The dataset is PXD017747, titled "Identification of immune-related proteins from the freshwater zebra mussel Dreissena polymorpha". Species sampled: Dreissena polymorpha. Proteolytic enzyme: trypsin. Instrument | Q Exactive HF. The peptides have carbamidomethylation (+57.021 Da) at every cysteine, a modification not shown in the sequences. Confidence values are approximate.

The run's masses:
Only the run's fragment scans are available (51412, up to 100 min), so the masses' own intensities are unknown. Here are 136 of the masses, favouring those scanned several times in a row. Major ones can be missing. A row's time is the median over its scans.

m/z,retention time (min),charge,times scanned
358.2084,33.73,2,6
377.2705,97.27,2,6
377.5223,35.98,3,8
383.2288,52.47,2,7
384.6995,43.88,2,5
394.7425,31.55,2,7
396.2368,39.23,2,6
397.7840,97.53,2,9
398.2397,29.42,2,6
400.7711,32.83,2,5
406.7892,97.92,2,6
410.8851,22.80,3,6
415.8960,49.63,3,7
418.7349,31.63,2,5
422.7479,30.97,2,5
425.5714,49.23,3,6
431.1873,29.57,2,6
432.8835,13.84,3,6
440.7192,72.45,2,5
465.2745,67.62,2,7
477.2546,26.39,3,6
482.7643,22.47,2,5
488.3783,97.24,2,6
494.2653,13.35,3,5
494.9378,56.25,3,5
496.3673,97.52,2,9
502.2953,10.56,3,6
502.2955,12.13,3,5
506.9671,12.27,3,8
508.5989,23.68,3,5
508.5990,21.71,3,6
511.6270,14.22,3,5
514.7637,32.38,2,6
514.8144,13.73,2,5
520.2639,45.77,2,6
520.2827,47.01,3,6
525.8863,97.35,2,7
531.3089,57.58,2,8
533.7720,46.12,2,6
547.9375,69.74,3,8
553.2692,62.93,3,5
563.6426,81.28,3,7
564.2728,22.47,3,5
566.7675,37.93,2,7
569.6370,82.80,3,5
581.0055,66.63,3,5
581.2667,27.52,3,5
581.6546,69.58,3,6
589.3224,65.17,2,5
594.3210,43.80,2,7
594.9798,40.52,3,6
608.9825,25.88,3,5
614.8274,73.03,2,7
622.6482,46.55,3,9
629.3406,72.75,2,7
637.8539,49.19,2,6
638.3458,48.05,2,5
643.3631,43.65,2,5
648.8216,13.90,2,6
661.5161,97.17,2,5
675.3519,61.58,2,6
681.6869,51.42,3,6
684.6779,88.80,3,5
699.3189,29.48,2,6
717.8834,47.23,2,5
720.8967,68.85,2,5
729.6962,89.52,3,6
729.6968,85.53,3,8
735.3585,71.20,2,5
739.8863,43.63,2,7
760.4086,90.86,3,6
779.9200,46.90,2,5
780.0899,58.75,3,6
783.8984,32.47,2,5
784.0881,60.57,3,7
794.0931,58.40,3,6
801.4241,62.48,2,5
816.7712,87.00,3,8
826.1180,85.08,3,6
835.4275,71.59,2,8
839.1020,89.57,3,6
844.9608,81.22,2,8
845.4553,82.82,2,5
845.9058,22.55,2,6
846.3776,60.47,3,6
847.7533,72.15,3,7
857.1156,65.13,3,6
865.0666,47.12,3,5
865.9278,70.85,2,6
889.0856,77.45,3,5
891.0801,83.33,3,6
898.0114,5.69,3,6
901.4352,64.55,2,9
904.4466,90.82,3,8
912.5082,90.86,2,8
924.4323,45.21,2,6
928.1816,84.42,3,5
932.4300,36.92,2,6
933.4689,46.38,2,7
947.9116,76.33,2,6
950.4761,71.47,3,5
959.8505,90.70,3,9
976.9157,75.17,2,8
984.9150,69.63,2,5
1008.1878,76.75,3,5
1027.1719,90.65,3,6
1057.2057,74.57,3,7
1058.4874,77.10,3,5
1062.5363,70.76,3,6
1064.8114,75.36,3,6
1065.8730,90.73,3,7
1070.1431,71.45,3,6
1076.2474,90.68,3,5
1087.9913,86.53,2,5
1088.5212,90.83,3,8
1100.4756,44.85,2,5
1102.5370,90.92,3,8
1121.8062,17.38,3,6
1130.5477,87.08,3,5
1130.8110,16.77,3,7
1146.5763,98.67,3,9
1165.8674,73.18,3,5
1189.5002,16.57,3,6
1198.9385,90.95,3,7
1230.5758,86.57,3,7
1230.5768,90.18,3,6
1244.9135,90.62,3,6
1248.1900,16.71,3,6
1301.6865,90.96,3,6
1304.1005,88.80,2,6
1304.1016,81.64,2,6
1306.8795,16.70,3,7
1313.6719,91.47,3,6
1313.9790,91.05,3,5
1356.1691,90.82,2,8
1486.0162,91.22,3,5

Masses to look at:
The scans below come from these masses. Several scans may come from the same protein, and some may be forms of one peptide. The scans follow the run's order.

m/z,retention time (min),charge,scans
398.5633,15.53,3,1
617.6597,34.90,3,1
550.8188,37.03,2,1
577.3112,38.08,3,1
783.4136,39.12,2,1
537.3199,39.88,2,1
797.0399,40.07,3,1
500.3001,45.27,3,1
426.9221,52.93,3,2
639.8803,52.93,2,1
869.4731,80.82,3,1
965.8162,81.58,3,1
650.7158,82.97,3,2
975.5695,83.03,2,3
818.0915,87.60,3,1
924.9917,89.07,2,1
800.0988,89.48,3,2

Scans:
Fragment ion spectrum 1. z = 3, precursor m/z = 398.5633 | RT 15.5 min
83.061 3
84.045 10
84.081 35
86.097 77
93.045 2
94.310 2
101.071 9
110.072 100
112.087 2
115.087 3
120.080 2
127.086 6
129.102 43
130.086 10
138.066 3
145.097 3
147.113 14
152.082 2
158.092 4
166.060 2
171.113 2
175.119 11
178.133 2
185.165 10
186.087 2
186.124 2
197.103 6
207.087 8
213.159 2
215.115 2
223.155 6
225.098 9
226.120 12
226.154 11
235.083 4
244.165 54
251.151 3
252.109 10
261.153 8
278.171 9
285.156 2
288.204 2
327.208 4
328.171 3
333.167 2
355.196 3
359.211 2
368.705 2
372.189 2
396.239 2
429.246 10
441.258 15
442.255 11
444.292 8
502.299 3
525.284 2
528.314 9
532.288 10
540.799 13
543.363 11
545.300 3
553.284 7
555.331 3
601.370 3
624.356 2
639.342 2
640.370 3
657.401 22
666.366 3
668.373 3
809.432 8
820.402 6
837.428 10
Assignment: IGRNPQVGQPK (very strong, 99%)
Source protein: SLIT-ROBO Rho GTPase activating protein (DPMN_005058, A0A9D4MPM5)
Fragment assignments:
147.113,y1
244.165,y2
429.246,y4
528.314,y5
540.799,y10++
171.113,b2
441.258,b4
666.366,b6
129.102,y1-H2O
130.086,y1-NH3
226.154,y2-H2O
355.196,y3-NH3
639.342,y6-NH3
368.705,y7-NH3++
532.288,y10-NH3++
285.156,int QVG
328.171,int GRN
84.045,Imm-Q-NH3
84.081,Imm-K-NH3
86.097,Imm-L/I
101.071,Imm-Q
112.087,Imm-R-NH3

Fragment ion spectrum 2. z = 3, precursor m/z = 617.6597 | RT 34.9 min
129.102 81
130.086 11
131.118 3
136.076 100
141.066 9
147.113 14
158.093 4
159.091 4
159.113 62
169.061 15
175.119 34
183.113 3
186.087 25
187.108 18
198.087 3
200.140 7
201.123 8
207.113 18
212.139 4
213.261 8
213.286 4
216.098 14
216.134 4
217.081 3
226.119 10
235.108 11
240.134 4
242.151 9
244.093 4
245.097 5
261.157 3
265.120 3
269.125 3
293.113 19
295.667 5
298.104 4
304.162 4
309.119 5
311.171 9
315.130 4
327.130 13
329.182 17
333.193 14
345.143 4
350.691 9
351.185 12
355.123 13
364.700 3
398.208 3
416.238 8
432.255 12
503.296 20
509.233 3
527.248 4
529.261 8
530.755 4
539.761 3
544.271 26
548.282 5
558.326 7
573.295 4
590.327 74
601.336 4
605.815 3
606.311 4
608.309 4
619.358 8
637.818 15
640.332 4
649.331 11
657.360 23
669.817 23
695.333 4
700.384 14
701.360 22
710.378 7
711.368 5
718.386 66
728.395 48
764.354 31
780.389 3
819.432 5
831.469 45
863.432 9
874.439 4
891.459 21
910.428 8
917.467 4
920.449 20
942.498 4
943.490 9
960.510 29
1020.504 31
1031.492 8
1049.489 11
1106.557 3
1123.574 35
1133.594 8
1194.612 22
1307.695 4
Assignment: KAESQLAYELQSAKER (very strong, 99%)
Source protein: Band 7 domain-containing protein (DPMN_008457, A0A9D4RZP2)
Fragment assignments:
175.119,y1
304.162,y2
432.255,y3
503.296,y4
590.327,y5
295.667,y5++
718.386,y6
831.469,y7
416.238,y7++
960.510,y8
1123.574,y9
1194.612,y10
1307.695,y11
200.140,b2
329.182,b3
544.271,b5
657.360,b6
728.395,b7
364.700,b7++
891.459,b8
1020.504,b9
1133.594,b10
158.093,y1-NH3
573.295,y5-NH3
701.360,y6-NH3
350.691,y6-H2O++
351.185,y6-NH3++
942.498,y8-H2O
943.490,y8-NH3
1106.557,y9-NH3
183.113,b2-NH3
311.171,b3-H2O
398.208,b4-H2O
527.248,b5-NH3
640.332,b6-NH3
710.378,b7-H2O
711.368,b7-NH3
874.439,b8-NH3
198.087,int SQ-H2O
207.113,int AY-CO
216.098,int SQ
217.081,int ES
235.108,int AY
242.151,int QL
265.120,int YE-CO
293.113,int YE
327.130,int ESQ-H2O
345.143,int ESQ
136.076,Imm-Y

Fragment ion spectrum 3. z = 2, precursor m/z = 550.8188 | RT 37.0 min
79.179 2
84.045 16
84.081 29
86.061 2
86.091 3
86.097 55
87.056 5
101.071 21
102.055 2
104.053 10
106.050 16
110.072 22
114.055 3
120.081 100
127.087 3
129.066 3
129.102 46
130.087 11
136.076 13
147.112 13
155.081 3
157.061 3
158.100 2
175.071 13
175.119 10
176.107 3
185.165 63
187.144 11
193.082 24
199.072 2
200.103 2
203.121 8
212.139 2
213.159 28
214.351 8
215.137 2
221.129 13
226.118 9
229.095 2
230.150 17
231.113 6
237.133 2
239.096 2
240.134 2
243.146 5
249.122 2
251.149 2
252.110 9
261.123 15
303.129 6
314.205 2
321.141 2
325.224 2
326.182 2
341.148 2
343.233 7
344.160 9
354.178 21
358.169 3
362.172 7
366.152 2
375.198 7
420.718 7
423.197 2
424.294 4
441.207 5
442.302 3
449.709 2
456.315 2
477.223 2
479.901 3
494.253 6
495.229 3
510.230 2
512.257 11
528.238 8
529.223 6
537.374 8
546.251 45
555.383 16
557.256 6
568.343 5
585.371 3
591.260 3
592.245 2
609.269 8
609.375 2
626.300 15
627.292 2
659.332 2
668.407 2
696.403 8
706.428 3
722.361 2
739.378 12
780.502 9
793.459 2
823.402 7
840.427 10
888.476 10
Assignment: VLTKIPGAQSS (very strong, 99%)
Source protein: Band 7 domain-containing protein (DPMN_008457, A0A9D4RZP2)
Fragment assignments:
106.050,y1
193.082,y2
321.141,y3
546.251,y6
659.332,y7
888.476,y9
213.159,b2
314.205,b3
442.302,b4
555.383,b5
780.502,b8
175.071,y2-H2O
303.129,y3-H2O
528.238,y6-H2O
529.223,y6-NH3
424.294,b4-H2O
537.374,b5-H2O
185.165,a2
226.118,int PGA
325.224,int LTK-H2O
343.233,int LTK
354.178,int PGAQ
441.207,int PGAQS
456.315,int LTKI
84.045,Imm-Q-NH3
84.081,Imm-K-NH3
86.097,Imm-L/I
101.071,Imm-Q

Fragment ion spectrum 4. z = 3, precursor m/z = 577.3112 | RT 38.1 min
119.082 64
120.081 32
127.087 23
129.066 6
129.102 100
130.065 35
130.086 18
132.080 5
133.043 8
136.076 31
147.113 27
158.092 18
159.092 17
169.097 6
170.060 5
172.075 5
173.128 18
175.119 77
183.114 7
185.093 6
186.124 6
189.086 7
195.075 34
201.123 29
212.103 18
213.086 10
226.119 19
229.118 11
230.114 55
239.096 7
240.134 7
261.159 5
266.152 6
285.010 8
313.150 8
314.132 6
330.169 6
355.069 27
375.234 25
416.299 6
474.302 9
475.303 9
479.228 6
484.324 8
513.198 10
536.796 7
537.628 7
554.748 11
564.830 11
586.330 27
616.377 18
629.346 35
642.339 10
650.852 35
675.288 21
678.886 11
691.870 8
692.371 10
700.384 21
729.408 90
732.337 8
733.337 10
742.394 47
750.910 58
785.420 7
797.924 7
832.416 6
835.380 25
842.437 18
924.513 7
Assignment: none found

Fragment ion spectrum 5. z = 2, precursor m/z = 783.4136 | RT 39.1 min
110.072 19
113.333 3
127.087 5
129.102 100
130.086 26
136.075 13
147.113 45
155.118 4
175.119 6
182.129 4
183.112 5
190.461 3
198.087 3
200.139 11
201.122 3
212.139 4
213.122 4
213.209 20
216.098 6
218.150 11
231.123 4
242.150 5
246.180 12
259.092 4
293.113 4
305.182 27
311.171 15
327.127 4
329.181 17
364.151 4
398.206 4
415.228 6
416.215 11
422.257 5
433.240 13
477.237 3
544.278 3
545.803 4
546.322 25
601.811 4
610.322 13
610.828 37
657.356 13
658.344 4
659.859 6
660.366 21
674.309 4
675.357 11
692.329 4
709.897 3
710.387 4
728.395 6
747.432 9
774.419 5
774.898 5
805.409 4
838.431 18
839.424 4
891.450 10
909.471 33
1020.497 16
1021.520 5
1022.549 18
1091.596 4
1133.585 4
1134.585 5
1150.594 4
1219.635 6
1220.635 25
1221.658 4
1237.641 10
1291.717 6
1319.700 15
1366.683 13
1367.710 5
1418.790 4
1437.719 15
Relative to scan 2, this peptide measures about 285.14 Da lighter. Recurring here: that scan's b2, b3, b6, b7, b8, b9 and b10. Moved by the same mass: scan 2's y3 to 147.113 (y1 here), y4 to 218.150 (y2 here), y5 to 305.182 (y3 here), y6 to 433.240 (y4 here), y7 to 546.322 (y5 here).
Assignment: KAESQLAYELQSAK (very strong, 99%)
Source protein: Band 7 domain-containing protein (DPMN_008457, A0A9D4RZP2)
Fragment assignments:
147.113,y1
218.150,y2
305.182,y3
433.240,y4
546.322,y5
838.431,y7
909.471,y8
1022.549,y9
1237.641,y11
1366.683,y12
1437.719,y13
200.139,b2
329.181,b3
416.215,b4
657.356,b6
728.395,b7
891.450,b8
1020.497,b9
1133.585,b10
129.102,y1-H2O
130.086,y1-NH3
201.122,y2-NH3
415.228,y4-H2O
658.344,y6-NH3
1219.635,y11-H2O
610.322,y11-H2O++
182.129,b2-H2O
183.112,b2-NH3
311.171,b3-H2O
398.206,b4-H2O
710.387,b7-H2O
774.898,precursor-NH3++
198.087,int SQ-H2O
216.098,int SQ
242.150,int QL
293.113,int YE
364.151,int AYE
477.237,int LAYE
136.075,Imm-Y
1134.585,b10 M+1

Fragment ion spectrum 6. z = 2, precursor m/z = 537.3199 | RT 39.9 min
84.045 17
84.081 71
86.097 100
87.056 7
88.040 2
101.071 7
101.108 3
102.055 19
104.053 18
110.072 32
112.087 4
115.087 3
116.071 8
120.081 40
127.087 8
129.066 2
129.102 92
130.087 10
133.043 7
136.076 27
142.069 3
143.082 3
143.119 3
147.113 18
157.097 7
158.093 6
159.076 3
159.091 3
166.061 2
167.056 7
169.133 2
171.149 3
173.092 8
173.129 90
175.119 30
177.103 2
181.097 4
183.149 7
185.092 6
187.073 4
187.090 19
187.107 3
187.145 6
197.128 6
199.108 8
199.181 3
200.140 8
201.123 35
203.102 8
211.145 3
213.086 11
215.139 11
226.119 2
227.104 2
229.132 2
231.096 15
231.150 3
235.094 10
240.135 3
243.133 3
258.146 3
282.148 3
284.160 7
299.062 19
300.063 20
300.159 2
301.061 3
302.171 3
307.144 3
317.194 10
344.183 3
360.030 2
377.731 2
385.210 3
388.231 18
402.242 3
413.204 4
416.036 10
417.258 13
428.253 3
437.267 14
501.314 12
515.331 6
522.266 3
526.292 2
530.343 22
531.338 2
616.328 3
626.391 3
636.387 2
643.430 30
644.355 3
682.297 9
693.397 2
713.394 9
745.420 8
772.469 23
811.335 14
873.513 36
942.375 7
Assignment: SLTELINRK (very strong, 99%)
Source protein: SLIT-ROBO Rho GTPase activating protein (DPMN_005058, A0A9D4MPM5)
Fragment assignments:
147.113,y1
417.258,y3
530.343,y4
643.430,y5
772.469,y6
873.513,y7
437.267,y7++
201.123,b2
302.171,b3
129.102,y1-H2O
130.087,y1-NH3
626.391,y5-NH3
377.731,y6-H2O++
428.253,y7-H2O++
284.160,b3-H2O
413.204,b4-H2O
526.292,b5-H2O
173.129,a2
344.183,int LTE
84.045,Imm-E-H2O
84.081,Imm-K-NH3
86.097,Imm-L/I
87.056,Imm-N
101.108,Imm-K
102.055,Imm-E
112.087,Imm-R-NH3

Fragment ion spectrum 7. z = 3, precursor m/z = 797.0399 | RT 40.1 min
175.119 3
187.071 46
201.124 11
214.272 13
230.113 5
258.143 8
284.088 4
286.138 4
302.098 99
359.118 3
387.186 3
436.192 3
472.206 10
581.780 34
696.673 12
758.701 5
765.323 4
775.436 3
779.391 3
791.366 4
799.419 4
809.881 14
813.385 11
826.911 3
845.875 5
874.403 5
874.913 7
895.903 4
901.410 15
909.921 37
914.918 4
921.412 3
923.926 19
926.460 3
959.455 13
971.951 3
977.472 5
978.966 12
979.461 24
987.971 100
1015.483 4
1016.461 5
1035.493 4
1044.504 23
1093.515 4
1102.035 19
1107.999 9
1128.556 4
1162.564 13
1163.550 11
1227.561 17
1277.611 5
Assignment: DADIGVAEANRDAGIREAECEK (very strong, 98%)
Source protein: Band 7 domain-containing protein (DPMN_008457, A0A9D4RZP2)
Fragment assignments:
436.192,y3
765.323,y6
921.412,y7
1162.564,y10
581.780,y10++
809.881,y14++
874.403,y15++
909.921,y16++
959.455,y17++
987.971,y18++
1044.504,y19++
696.673,y19+++
1102.035,y20++
758.701,y21+++
187.071,b2
302.098,b3
472.206,b5
1227.561,b12
977.472,b19++
258.143,y2-H2O
901.410,y16-NH3++
978.966,y18-H2O++
979.461,y18-NH3++
1035.493,y19-H2O++
1093.515,y20-NH3++
1128.556,y21-H2O++
284.088,b3-H2O
791.366,precursor-NH3+++
286.138,int DIG
874.913,y15++ M+1

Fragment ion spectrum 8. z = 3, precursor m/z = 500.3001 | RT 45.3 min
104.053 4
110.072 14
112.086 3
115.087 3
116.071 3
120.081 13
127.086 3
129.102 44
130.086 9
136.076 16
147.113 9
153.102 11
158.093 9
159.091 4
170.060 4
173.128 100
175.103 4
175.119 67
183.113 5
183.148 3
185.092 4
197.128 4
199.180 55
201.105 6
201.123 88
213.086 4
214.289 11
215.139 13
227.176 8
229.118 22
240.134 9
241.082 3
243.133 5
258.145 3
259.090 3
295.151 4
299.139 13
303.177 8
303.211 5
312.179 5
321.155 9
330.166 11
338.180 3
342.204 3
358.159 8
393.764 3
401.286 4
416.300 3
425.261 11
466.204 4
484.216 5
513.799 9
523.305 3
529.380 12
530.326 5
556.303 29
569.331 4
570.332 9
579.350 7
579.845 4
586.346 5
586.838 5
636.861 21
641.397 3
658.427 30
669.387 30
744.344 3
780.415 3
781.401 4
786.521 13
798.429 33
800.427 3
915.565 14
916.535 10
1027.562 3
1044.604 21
Assignment: LIDIEEKEILRK (very strong, 99%)
Source protein: Band 7 domain-containing protein (DPMN_008457, A0A9D4RZP2)
Fragment assignments:
147.113,y1
303.211,y2
416.300,y3
529.380,y4
658.427,y5
786.521,y6
393.764,y6++
915.565,y7
1044.604,y8
579.350,y9++
636.861,y10++
227.176,b2
342.204,b3
129.102,y1-H2O
130.086,y1-NH3
641.397,y5-NH3
1027.562,y8-NH3
513.799,y8-H2O++
570.332,y9-H2O++
199.180,a2
358.159,int DIE
112.086,Imm-R-NH3

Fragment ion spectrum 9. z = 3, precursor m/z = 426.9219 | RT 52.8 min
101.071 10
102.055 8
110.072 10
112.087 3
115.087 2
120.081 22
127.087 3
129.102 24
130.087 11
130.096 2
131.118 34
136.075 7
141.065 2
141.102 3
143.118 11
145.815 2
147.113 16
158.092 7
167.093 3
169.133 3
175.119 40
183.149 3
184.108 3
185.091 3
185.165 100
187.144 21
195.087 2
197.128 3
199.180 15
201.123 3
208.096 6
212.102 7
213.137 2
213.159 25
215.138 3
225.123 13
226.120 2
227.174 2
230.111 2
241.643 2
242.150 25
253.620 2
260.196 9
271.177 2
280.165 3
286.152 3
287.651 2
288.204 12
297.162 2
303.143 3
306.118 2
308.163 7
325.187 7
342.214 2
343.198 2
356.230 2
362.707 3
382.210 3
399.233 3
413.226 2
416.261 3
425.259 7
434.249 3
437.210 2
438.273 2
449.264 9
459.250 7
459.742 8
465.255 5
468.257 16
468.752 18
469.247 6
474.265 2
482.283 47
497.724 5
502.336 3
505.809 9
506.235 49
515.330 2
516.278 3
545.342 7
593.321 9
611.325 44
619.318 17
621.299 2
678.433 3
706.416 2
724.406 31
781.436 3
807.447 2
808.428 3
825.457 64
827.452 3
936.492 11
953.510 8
Assignment: VILQTLEGHLR (very strong, 99%)
Source protein: Band 7 domain-containing protein (DPMN_008457, A0A9D4RZP2)
Fragment assignments:
175.119,y1
288.204,y2
425.259,y3
213.137,y3++
482.283,y4
241.643,y4++
611.325,y5
724.406,y6
362.707,y6++
825.457,y7
413.226,y7++
953.510,y8
213.159,b2
158.092,y1-NH3
271.177,y2-NH3
465.255,y4-NH3
593.321,y5-H2O
297.162,y5-H2O++
807.447,y7-H2O
808.428,y7-NH3
936.492,y8-NH3
468.257,y8-H2O++
468.752,y8-NH3++
185.165,a2
167.093,int GH-CO
187.144,int TL-CO
195.087,int GH
197.128,int TL-H2O
199.180,int IL-CO
212.102,int QT-H2O
215.138,int TL
227.174,int IL
230.111,int QT
242.150,int LQ
325.187,int LQT-H2O
343.198,int LQT
101.071,Imm-Q
102.055,Imm-E
110.072,Imm-H
112.087,Imm-R-NH3

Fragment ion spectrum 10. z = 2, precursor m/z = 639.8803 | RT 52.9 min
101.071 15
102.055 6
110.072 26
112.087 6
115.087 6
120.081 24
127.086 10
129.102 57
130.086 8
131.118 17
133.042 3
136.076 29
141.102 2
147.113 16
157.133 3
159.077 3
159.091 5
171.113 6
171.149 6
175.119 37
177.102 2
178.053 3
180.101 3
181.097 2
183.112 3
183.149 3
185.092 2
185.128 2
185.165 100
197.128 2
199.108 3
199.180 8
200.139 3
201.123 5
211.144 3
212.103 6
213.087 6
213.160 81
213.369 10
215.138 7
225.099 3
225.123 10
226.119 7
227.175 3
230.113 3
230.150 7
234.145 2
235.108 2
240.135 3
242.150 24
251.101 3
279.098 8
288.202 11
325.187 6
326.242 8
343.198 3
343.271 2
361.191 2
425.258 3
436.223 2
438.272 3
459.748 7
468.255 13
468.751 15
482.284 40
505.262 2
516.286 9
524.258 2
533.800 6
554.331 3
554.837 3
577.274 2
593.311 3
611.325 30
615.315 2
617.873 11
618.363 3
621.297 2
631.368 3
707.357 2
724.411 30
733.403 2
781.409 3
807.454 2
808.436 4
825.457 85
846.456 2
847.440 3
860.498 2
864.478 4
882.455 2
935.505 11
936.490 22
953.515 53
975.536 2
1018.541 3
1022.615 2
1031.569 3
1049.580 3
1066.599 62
The same neutral mass as scan 9, in a different charge state and at about the same time. Shared peaks include scan 9's y1, y2, y3, y4, y5, y6, y7 and y8.
Assignment: VILQTLEGHLR (very strong, 99%)
Source protein: Band 7 domain-containing protein (DPMN_008457, A0A9D4RZP2)
Fragment assignments:
175.119,y1
288.202,y2
425.258,y3
482.284,y4
611.325,y5
724.411,y6
825.457,y7
953.515,y8
1066.599,y9
533.800,y9++
213.160,b2
326.242,b3
593.311,y5-H2O
807.454,y7-H2O
808.436,y7-NH3
935.505,y8-H2O
936.490,y8-NH3
468.255,y8-H2O++
468.751,y8-NH3++
1049.580,y9-NH3
185.165,a2
631.368,precursor-NH3++
197.128,int TL-H2O
199.180,int IL-CO
212.103,int QT-H2O
215.138,int TL
227.175,int IL
230.113,int QT
242.150,int LQ
325.187,int LQT-H2O
343.198,int LQT
101.071,Imm-Q
102.055,Imm-E
110.072,Imm-H
112.087,Imm-R-NH3

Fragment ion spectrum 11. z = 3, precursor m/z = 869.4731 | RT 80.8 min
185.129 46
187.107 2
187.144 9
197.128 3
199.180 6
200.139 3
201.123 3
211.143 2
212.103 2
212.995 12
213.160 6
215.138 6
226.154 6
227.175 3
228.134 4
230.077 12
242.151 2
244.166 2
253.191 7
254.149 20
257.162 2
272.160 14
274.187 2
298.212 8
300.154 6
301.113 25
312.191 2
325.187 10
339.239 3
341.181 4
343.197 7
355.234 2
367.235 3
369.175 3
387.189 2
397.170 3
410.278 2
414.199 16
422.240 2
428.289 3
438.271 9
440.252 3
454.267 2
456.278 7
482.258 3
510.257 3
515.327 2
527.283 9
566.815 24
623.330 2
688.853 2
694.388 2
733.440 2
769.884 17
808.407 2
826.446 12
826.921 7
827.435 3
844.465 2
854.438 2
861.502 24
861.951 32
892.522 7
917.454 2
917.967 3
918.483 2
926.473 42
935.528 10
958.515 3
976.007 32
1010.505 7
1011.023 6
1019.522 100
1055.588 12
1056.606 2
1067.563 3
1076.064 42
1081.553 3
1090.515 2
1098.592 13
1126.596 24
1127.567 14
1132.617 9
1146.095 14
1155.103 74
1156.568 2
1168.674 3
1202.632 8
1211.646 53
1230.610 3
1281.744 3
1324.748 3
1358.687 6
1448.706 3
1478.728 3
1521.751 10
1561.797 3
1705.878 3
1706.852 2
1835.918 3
Assignment: AILGTLSVEAIYQDRDQFAQLVR (very strong, 99%)
Source protein: Band 7 domain-containing protein (DPMN_008457, A0A9D4RZP2)
Fragment assignments:
274.187,y2
515.327,y4
733.440,y6
861.502,y7
1132.617,y9
566.815,y9++
769.884,y12++
826.446,y13++
861.951,y14++
926.473,y15++
976.007,y16++
1019.522,y17++
1076.064,y18++
1126.596,y19++
1155.103,y20++
1211.646,y21++
185.129,b2
298.212,b3
355.234,b4
456.278,b5
1011.023,b18++
257.162,y2-NH3
844.465,y7-NH3
958.515,y8-H2O
1230.610,y10-NH3
1358.687,y11-NH3
1521.751,y12-NH3
1705.878,y14-NH3
917.454,y15-H2O++
917.967,y15-NH3++
1010.505,y17-H2O++
1067.563,y18-NH3++
1146.095,y20-H2O++
1202.632,y21-H2O++
438.271,b5-H2O
428.289,a5
187.107,int SV
187.144,int TL-CO
197.128,int TL-H2O
199.180,int IL-CO
201.123,int LS
213.160,int LV
215.138,int TL
227.175,int IL
242.151,int QL
254.149,int LGT-H2O
272.160,int LGT
300.154,int VEA
387.189,int SVEA

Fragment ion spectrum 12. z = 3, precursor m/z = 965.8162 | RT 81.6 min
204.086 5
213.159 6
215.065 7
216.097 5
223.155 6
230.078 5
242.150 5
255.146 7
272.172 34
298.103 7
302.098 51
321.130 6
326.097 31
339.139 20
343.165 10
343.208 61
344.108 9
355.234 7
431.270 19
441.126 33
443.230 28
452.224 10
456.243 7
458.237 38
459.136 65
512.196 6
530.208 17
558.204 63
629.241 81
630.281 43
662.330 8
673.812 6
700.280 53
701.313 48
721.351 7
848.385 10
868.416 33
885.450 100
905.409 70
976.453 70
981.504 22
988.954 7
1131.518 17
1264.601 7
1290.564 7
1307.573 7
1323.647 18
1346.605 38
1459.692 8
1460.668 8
Assignment: NSHLSSIELLNDLISQMDPQNDKQR (strong, 90%)
Source protein: SLIT-ROBO Rho GTPase activating protein (DPMN_005058, A0A9D4MPM5)
Fragment assignments:
431.270,y3
885.450,y7
443.230,y7++
1131.518,y9
1346.605,y11
673.812,y11++
1459.692,y12
339.139,b3
452.224,b4
868.416,b8
981.504,b9
1323.647,b12
662.330,b12++
321.130,b3-H2O
721.351,b7-H2O
456.243,int LLND

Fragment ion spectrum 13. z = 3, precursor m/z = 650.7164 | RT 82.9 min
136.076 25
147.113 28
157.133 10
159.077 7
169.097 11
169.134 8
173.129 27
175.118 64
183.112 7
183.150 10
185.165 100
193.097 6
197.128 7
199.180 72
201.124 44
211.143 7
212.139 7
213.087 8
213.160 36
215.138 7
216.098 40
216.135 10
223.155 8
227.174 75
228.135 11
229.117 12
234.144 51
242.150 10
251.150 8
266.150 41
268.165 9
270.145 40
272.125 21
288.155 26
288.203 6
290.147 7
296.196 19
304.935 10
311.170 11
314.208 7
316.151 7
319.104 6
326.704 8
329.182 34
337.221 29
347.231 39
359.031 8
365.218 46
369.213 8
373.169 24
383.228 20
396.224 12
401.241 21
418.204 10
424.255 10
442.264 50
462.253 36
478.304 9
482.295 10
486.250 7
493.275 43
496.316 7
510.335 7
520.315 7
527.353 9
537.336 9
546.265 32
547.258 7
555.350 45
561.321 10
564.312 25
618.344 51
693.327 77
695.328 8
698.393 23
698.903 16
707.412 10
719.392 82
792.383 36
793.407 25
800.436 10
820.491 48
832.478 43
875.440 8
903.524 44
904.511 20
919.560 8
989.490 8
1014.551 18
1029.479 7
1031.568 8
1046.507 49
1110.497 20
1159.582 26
Assignment: LLSQLPPAVQALTGVDLSK (very strong, 99%)
Source protein: Band 7 domain-containing protein (DPMN_008457, A0A9D4RZP2)
Fragment assignments:
147.113,y1
234.144,y2
347.231,y3
462.253,y4
561.321,y5
618.344,y6
719.392,y7
832.478,y8
903.524,y9
1031.568,y10
698.393,y14++
227.174,b2
314.208,b3
442.264,b4
555.350,b5
820.491,b8
919.560,b9
216.135,y2-H2O
1014.551,y10-NH3
296.196,b3-H2O
424.255,b4-H2O
537.336,b5-H2O
199.180,a2
527.353,a5
266.150,int PPA
268.165,int PAV
272.125,int GVD
311.170,int LSQ-H2O
316.151,int DLS
329.182,int LSQ
365.218,int PPAV
373.169,int TGVD
396.224,int PAVQ
493.275,int PPAVQ
564.312,int PPAVQA
Likely also present: VISSILLLGNM(ox)VFQQDR, 3+, precursor 650.36. Ions: y1 175.118, b2 213.160, y2 290.147, y3 418.204, y4 546.265, y5 693.327, y9 1110.497

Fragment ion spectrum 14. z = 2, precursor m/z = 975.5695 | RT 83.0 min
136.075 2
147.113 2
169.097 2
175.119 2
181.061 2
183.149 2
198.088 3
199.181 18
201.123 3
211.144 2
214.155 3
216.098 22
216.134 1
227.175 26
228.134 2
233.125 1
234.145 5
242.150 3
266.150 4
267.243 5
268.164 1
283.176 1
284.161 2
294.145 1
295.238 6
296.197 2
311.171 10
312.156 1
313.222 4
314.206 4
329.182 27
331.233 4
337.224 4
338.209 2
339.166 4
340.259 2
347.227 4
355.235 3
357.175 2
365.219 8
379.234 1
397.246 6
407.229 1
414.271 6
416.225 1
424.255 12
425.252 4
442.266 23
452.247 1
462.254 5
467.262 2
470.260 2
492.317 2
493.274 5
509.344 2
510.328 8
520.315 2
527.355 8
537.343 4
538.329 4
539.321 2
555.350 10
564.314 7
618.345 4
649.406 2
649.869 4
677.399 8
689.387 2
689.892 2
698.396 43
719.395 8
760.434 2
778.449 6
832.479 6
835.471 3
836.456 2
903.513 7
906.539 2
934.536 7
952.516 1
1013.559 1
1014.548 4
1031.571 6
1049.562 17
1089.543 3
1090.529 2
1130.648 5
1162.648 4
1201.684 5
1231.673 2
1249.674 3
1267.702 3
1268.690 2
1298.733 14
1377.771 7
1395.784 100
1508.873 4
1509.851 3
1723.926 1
The same neutral mass as scan 13, in a different charge state and at about the same time. The peaks in common include scan 13's y3, y4, y6, y7, y8, y9, y10 and y14++.
Assignment: LLSQLPPAVQALTGVDLSK (very strong, 99%)
Source protein: Band 7 domain-containing protein (DPMN_008457, A0A9D4RZP2)
Fragment assignments:
147.113,y1
234.145,y2
347.227,y3
462.254,y4
618.345,y6
719.395,y7
832.479,y8
903.513,y9
1031.571,y10
1130.648,y11
1201.684,y12
1298.733,y13
649.869,y13++
1395.784,y14
698.396,y14++
1508.873,y15
227.175,b2
314.206,b3
442.266,b4
555.350,b5
216.134,y2-H2O
1013.559,y10-H2O
1014.548,y10-NH3
1377.771,y14-H2O
689.387,y14-H2O++
296.197,b3-H2O
424.255,b4-H2O
537.343,b5-H2O
538.329,b5-NH3
199.181,a2
414.271,a4
527.355,a5
169.097,int PA
183.149,int LP-CO
198.088,int SQ-H2O
201.123,int LS
211.144,int LP
214.155,int QL-CO
216.098,int SQ
228.134,int VQ
242.150,int QL
266.150,int PPA
268.164,int PAV
311.171,int LSQ-H2O
329.182,int LSQ
365.219,int PPAV
379.234,int LPPA
467.262,int PAVQA
493.274,int PPAVQ
564.314,int PPAVQA
689.892,y14-H2O++ M+1

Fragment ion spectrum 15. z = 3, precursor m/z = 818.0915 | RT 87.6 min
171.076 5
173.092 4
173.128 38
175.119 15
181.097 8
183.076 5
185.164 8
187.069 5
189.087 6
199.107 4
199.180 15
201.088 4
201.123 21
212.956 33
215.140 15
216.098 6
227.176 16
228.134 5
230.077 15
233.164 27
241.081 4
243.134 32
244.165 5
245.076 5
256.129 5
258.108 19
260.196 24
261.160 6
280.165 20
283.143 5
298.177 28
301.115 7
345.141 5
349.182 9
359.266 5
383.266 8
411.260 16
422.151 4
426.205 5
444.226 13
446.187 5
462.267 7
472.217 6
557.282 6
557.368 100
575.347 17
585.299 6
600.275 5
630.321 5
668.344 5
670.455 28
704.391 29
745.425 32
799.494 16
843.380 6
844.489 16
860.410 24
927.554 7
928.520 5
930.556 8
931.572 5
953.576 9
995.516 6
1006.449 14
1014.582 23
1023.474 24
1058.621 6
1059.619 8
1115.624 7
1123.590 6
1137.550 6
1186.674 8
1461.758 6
Assignment: LFGGNLEEYIEATSQEIPTVIK at M+1 (strong, 90%); or LFGGN(deam)LEEYIEATSQEIPTVIK (very weak, 10%)
A deamidated peptide is hard to tell from a heavier isotope of the unmodified one.
Source protein: SLIT-ROBO Rho GTPase activating protein (DPMN_005058, A0A9D4MPM5)
Fragment assignments (top candidate):
260.196,y2
359.266,y3
557.368,y5
670.455,y6
799.494,y7
927.554,y8
1014.582,y9
1115.624,y10
1186.674,y11
261.160,b2
860.410,b8
1023.474,b9
472.217,b5-NH3
585.299,b6-NH3
843.380,b8-NH3
1006.449,b9-NH3
233.164,a2
280.165,int PTV-H2O
298.177,int PTV
345.141,int SQE
411.260,int IPTV
446.187,int TSQE

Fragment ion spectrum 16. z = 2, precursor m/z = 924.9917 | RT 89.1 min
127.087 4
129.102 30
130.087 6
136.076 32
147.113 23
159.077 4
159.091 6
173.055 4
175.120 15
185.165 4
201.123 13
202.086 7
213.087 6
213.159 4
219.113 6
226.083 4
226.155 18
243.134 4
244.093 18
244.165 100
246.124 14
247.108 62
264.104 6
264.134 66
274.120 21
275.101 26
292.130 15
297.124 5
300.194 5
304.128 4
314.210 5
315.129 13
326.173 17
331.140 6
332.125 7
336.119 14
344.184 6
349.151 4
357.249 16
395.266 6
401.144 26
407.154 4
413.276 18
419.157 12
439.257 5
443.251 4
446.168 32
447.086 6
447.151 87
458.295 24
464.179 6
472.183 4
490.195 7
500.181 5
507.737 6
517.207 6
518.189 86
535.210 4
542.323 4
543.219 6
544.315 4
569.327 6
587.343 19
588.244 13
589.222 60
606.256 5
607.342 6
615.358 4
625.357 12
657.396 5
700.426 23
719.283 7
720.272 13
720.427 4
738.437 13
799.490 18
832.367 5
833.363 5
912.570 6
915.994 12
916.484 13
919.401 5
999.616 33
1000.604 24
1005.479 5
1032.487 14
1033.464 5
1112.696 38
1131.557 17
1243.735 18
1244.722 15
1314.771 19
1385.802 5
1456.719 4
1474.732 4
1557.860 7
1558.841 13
Assignment: QYGDAAMLSLVLETLPK (very strong, 99%)
Source protein: Band 7 domain-containing protein (DPMN_008457, A0A9D4RZP2)
Fragment assignments:
147.113,y1
244.165,y2
357.249,y3
458.295,y4
587.343,y5
700.426,y6
799.490,y7
912.570,y8
999.616,y9
1112.696,y10
1243.735,y11
1314.771,y12
1385.802,y13
1557.860,y15
292.130,b2
349.151,b3
464.179,b4
535.210,b5
606.256,b6
129.102,y1-H2O
130.087,y1-NH3
226.155,y2-H2O
569.327,y5-H2O
274.120,b2-H2O
275.101,b2-NH3
331.140,b3-H2O
332.125,b3-NH3
446.168,b4-H2O
447.151,b4-NH3
517.207,b5-H2O
518.189,b5-NH3
588.244,b6-H2O
589.222,b6-NH3
719.283,b7-H2O
720.272,b7-NH3
832.367,b8-H2O
833.363,b8-NH3
919.401,b9-H2O
1032.487,b10-H2O
1033.464,b10-NH3
1131.557,b11-H2O
1474.732,b14-H2O
264.134,a2
915.994,precursor-H2O++
916.484,precursor-NH3++
173.055,int GD
185.165,int LV-CO
201.123,int LS
213.159,int LV
243.134,int LE
244.093,int GDA
300.194,int SLV
314.210,int LSL
315.129,int GDAA
326.173,int LET-H2O
336.119,int YGD
344.184,int LET
407.154,int YGDA
413.276,int LSLV
443.251,int VLET
136.076,Imm-Y

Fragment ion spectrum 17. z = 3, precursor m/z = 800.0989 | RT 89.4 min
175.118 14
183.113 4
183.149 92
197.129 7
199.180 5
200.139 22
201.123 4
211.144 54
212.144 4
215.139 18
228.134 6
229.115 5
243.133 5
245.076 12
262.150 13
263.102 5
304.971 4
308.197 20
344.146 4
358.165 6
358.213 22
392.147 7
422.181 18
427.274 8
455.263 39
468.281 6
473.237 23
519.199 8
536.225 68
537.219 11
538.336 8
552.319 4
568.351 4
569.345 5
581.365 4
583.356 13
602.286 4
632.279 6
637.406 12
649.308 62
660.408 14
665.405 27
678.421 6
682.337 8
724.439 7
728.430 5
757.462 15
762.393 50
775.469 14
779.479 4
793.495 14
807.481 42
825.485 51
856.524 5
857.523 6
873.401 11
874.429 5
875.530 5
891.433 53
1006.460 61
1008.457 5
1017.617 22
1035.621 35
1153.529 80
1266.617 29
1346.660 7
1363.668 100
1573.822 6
Assignment: ELKPPLFPLPLFDELINCSR (very strong, 99%)
Source protein: SLIT-ROBO Rho GTPase activating protein (DPMN_005058, A0A9D4MPM5)
Fragment assignments:
175.118,y1
262.150,y2
422.181,y3
536.225,y4
649.308,y5
762.393,y6
891.433,y7
1006.460,y8
1153.529,y9
1266.617,y10
1363.668,y11
682.337,y11++
243.133,b2
468.281,b4
678.421,b6
825.485,b7
1035.621,b9
519.199,y4-NH3
632.279,y5-NH3
660.408,b6-H2O
807.481,b7-H2O
1017.617,b9-H2O
215.139,a2
183.149,int PL-CO
200.139,int IN-CO
211.144,int PL
228.134,int IN
245.076,int DE
263.102,int FD
308.197,int PPL
358.213,int PLF
392.147,int FDE
455.263,int PPLF
473.237,int PLFD
552.319,int PPLFP
568.351,int PLFPL
665.405,int PPLFPL

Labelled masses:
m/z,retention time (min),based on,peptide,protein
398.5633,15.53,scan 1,IGRNPQVGQPK,SLIT-ROBO Rho GTPase activating protein (A0A9D4MPM5)
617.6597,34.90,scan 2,KAESQLAYELQSAKER,Band 7 domain-containing protein (A0A9D4RZP2)
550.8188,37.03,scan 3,VLTKIPGAQSS,Band 7 domain-containing protein (A0A9D4RZP2)
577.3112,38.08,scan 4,unknown,-
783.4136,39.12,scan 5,KAESQLAYELQSAK,Band 7 domain-containing protein (A0A9D4RZP2)
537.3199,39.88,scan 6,SLTELINRK,SLIT-ROBO Rho GTPase activating protein (A0A9D4MPM5)
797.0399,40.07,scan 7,DADIGVAEANRDAGIREAECEK,Band 7 domain-containing protein (A0A9D4RZP2)
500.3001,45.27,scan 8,LIDIEEKEILRK,Band 7 domain-containing protein (A0A9D4RZP2)
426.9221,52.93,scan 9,VILQTLEGHLR,Band 7 domain-containing protein (A0A9D4RZP2)
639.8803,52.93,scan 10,VILQTLEGHLR,Band 7 domain-containing protein (A0A9D4RZP2)
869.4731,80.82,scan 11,AILGTLSVEAIYQDRDQFAQLVR,Band 7 domain-containing protein (A0A9D4RZP2)
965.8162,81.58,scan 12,NSHLSSIELLNDLISQMDPQNDKQR,SLIT-ROBO Rho GTPase activating protein (A0A9D4MPM5)
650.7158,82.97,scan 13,LLSQLPPAVQALTGVDLSK,Band 7 domain-containing protein (A0A9D4RZP2)
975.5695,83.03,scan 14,LLSQLPPAVQALTGVDLSK,Band 7 domain-containing protein (A0A9D4RZP2)
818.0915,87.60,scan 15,LFGGNLEEYIEATSQEIPTVIK at M+1,SLIT-ROBO Rho GTPase activating protein (A0A9D4MPM5)
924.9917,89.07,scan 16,QYGDAAMLSLVLETLPK,Band 7 domain-containing protein (A0A9D4RZP2)
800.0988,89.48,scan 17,ELKPPLFPLPLFDELINCSR,SLIT-ROBO Rho GTPase activating protein (A0A9D4MPM5)

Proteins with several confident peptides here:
- Scans 1, 6, 12, 15 and 17: 5 peptides of SLIT-ROBO Rho GTPase activating protein (DPMN_005058, A0A9D4MPM5). These scans cover residues 270-294, 363-371, 481-513 and 576-595 of its 629 residues.
- Scans 2, 3, 5, 7, 8, 9, 10, 11, 13, 14 and 16: 9 peptides of Band 7 domain-containing protein (DPMN_008457, A0A9D4RZP2). These scans cover residues 102-135, 178-199, 234-249, 267-278, 350-366 and 396-425 of its 425 residues.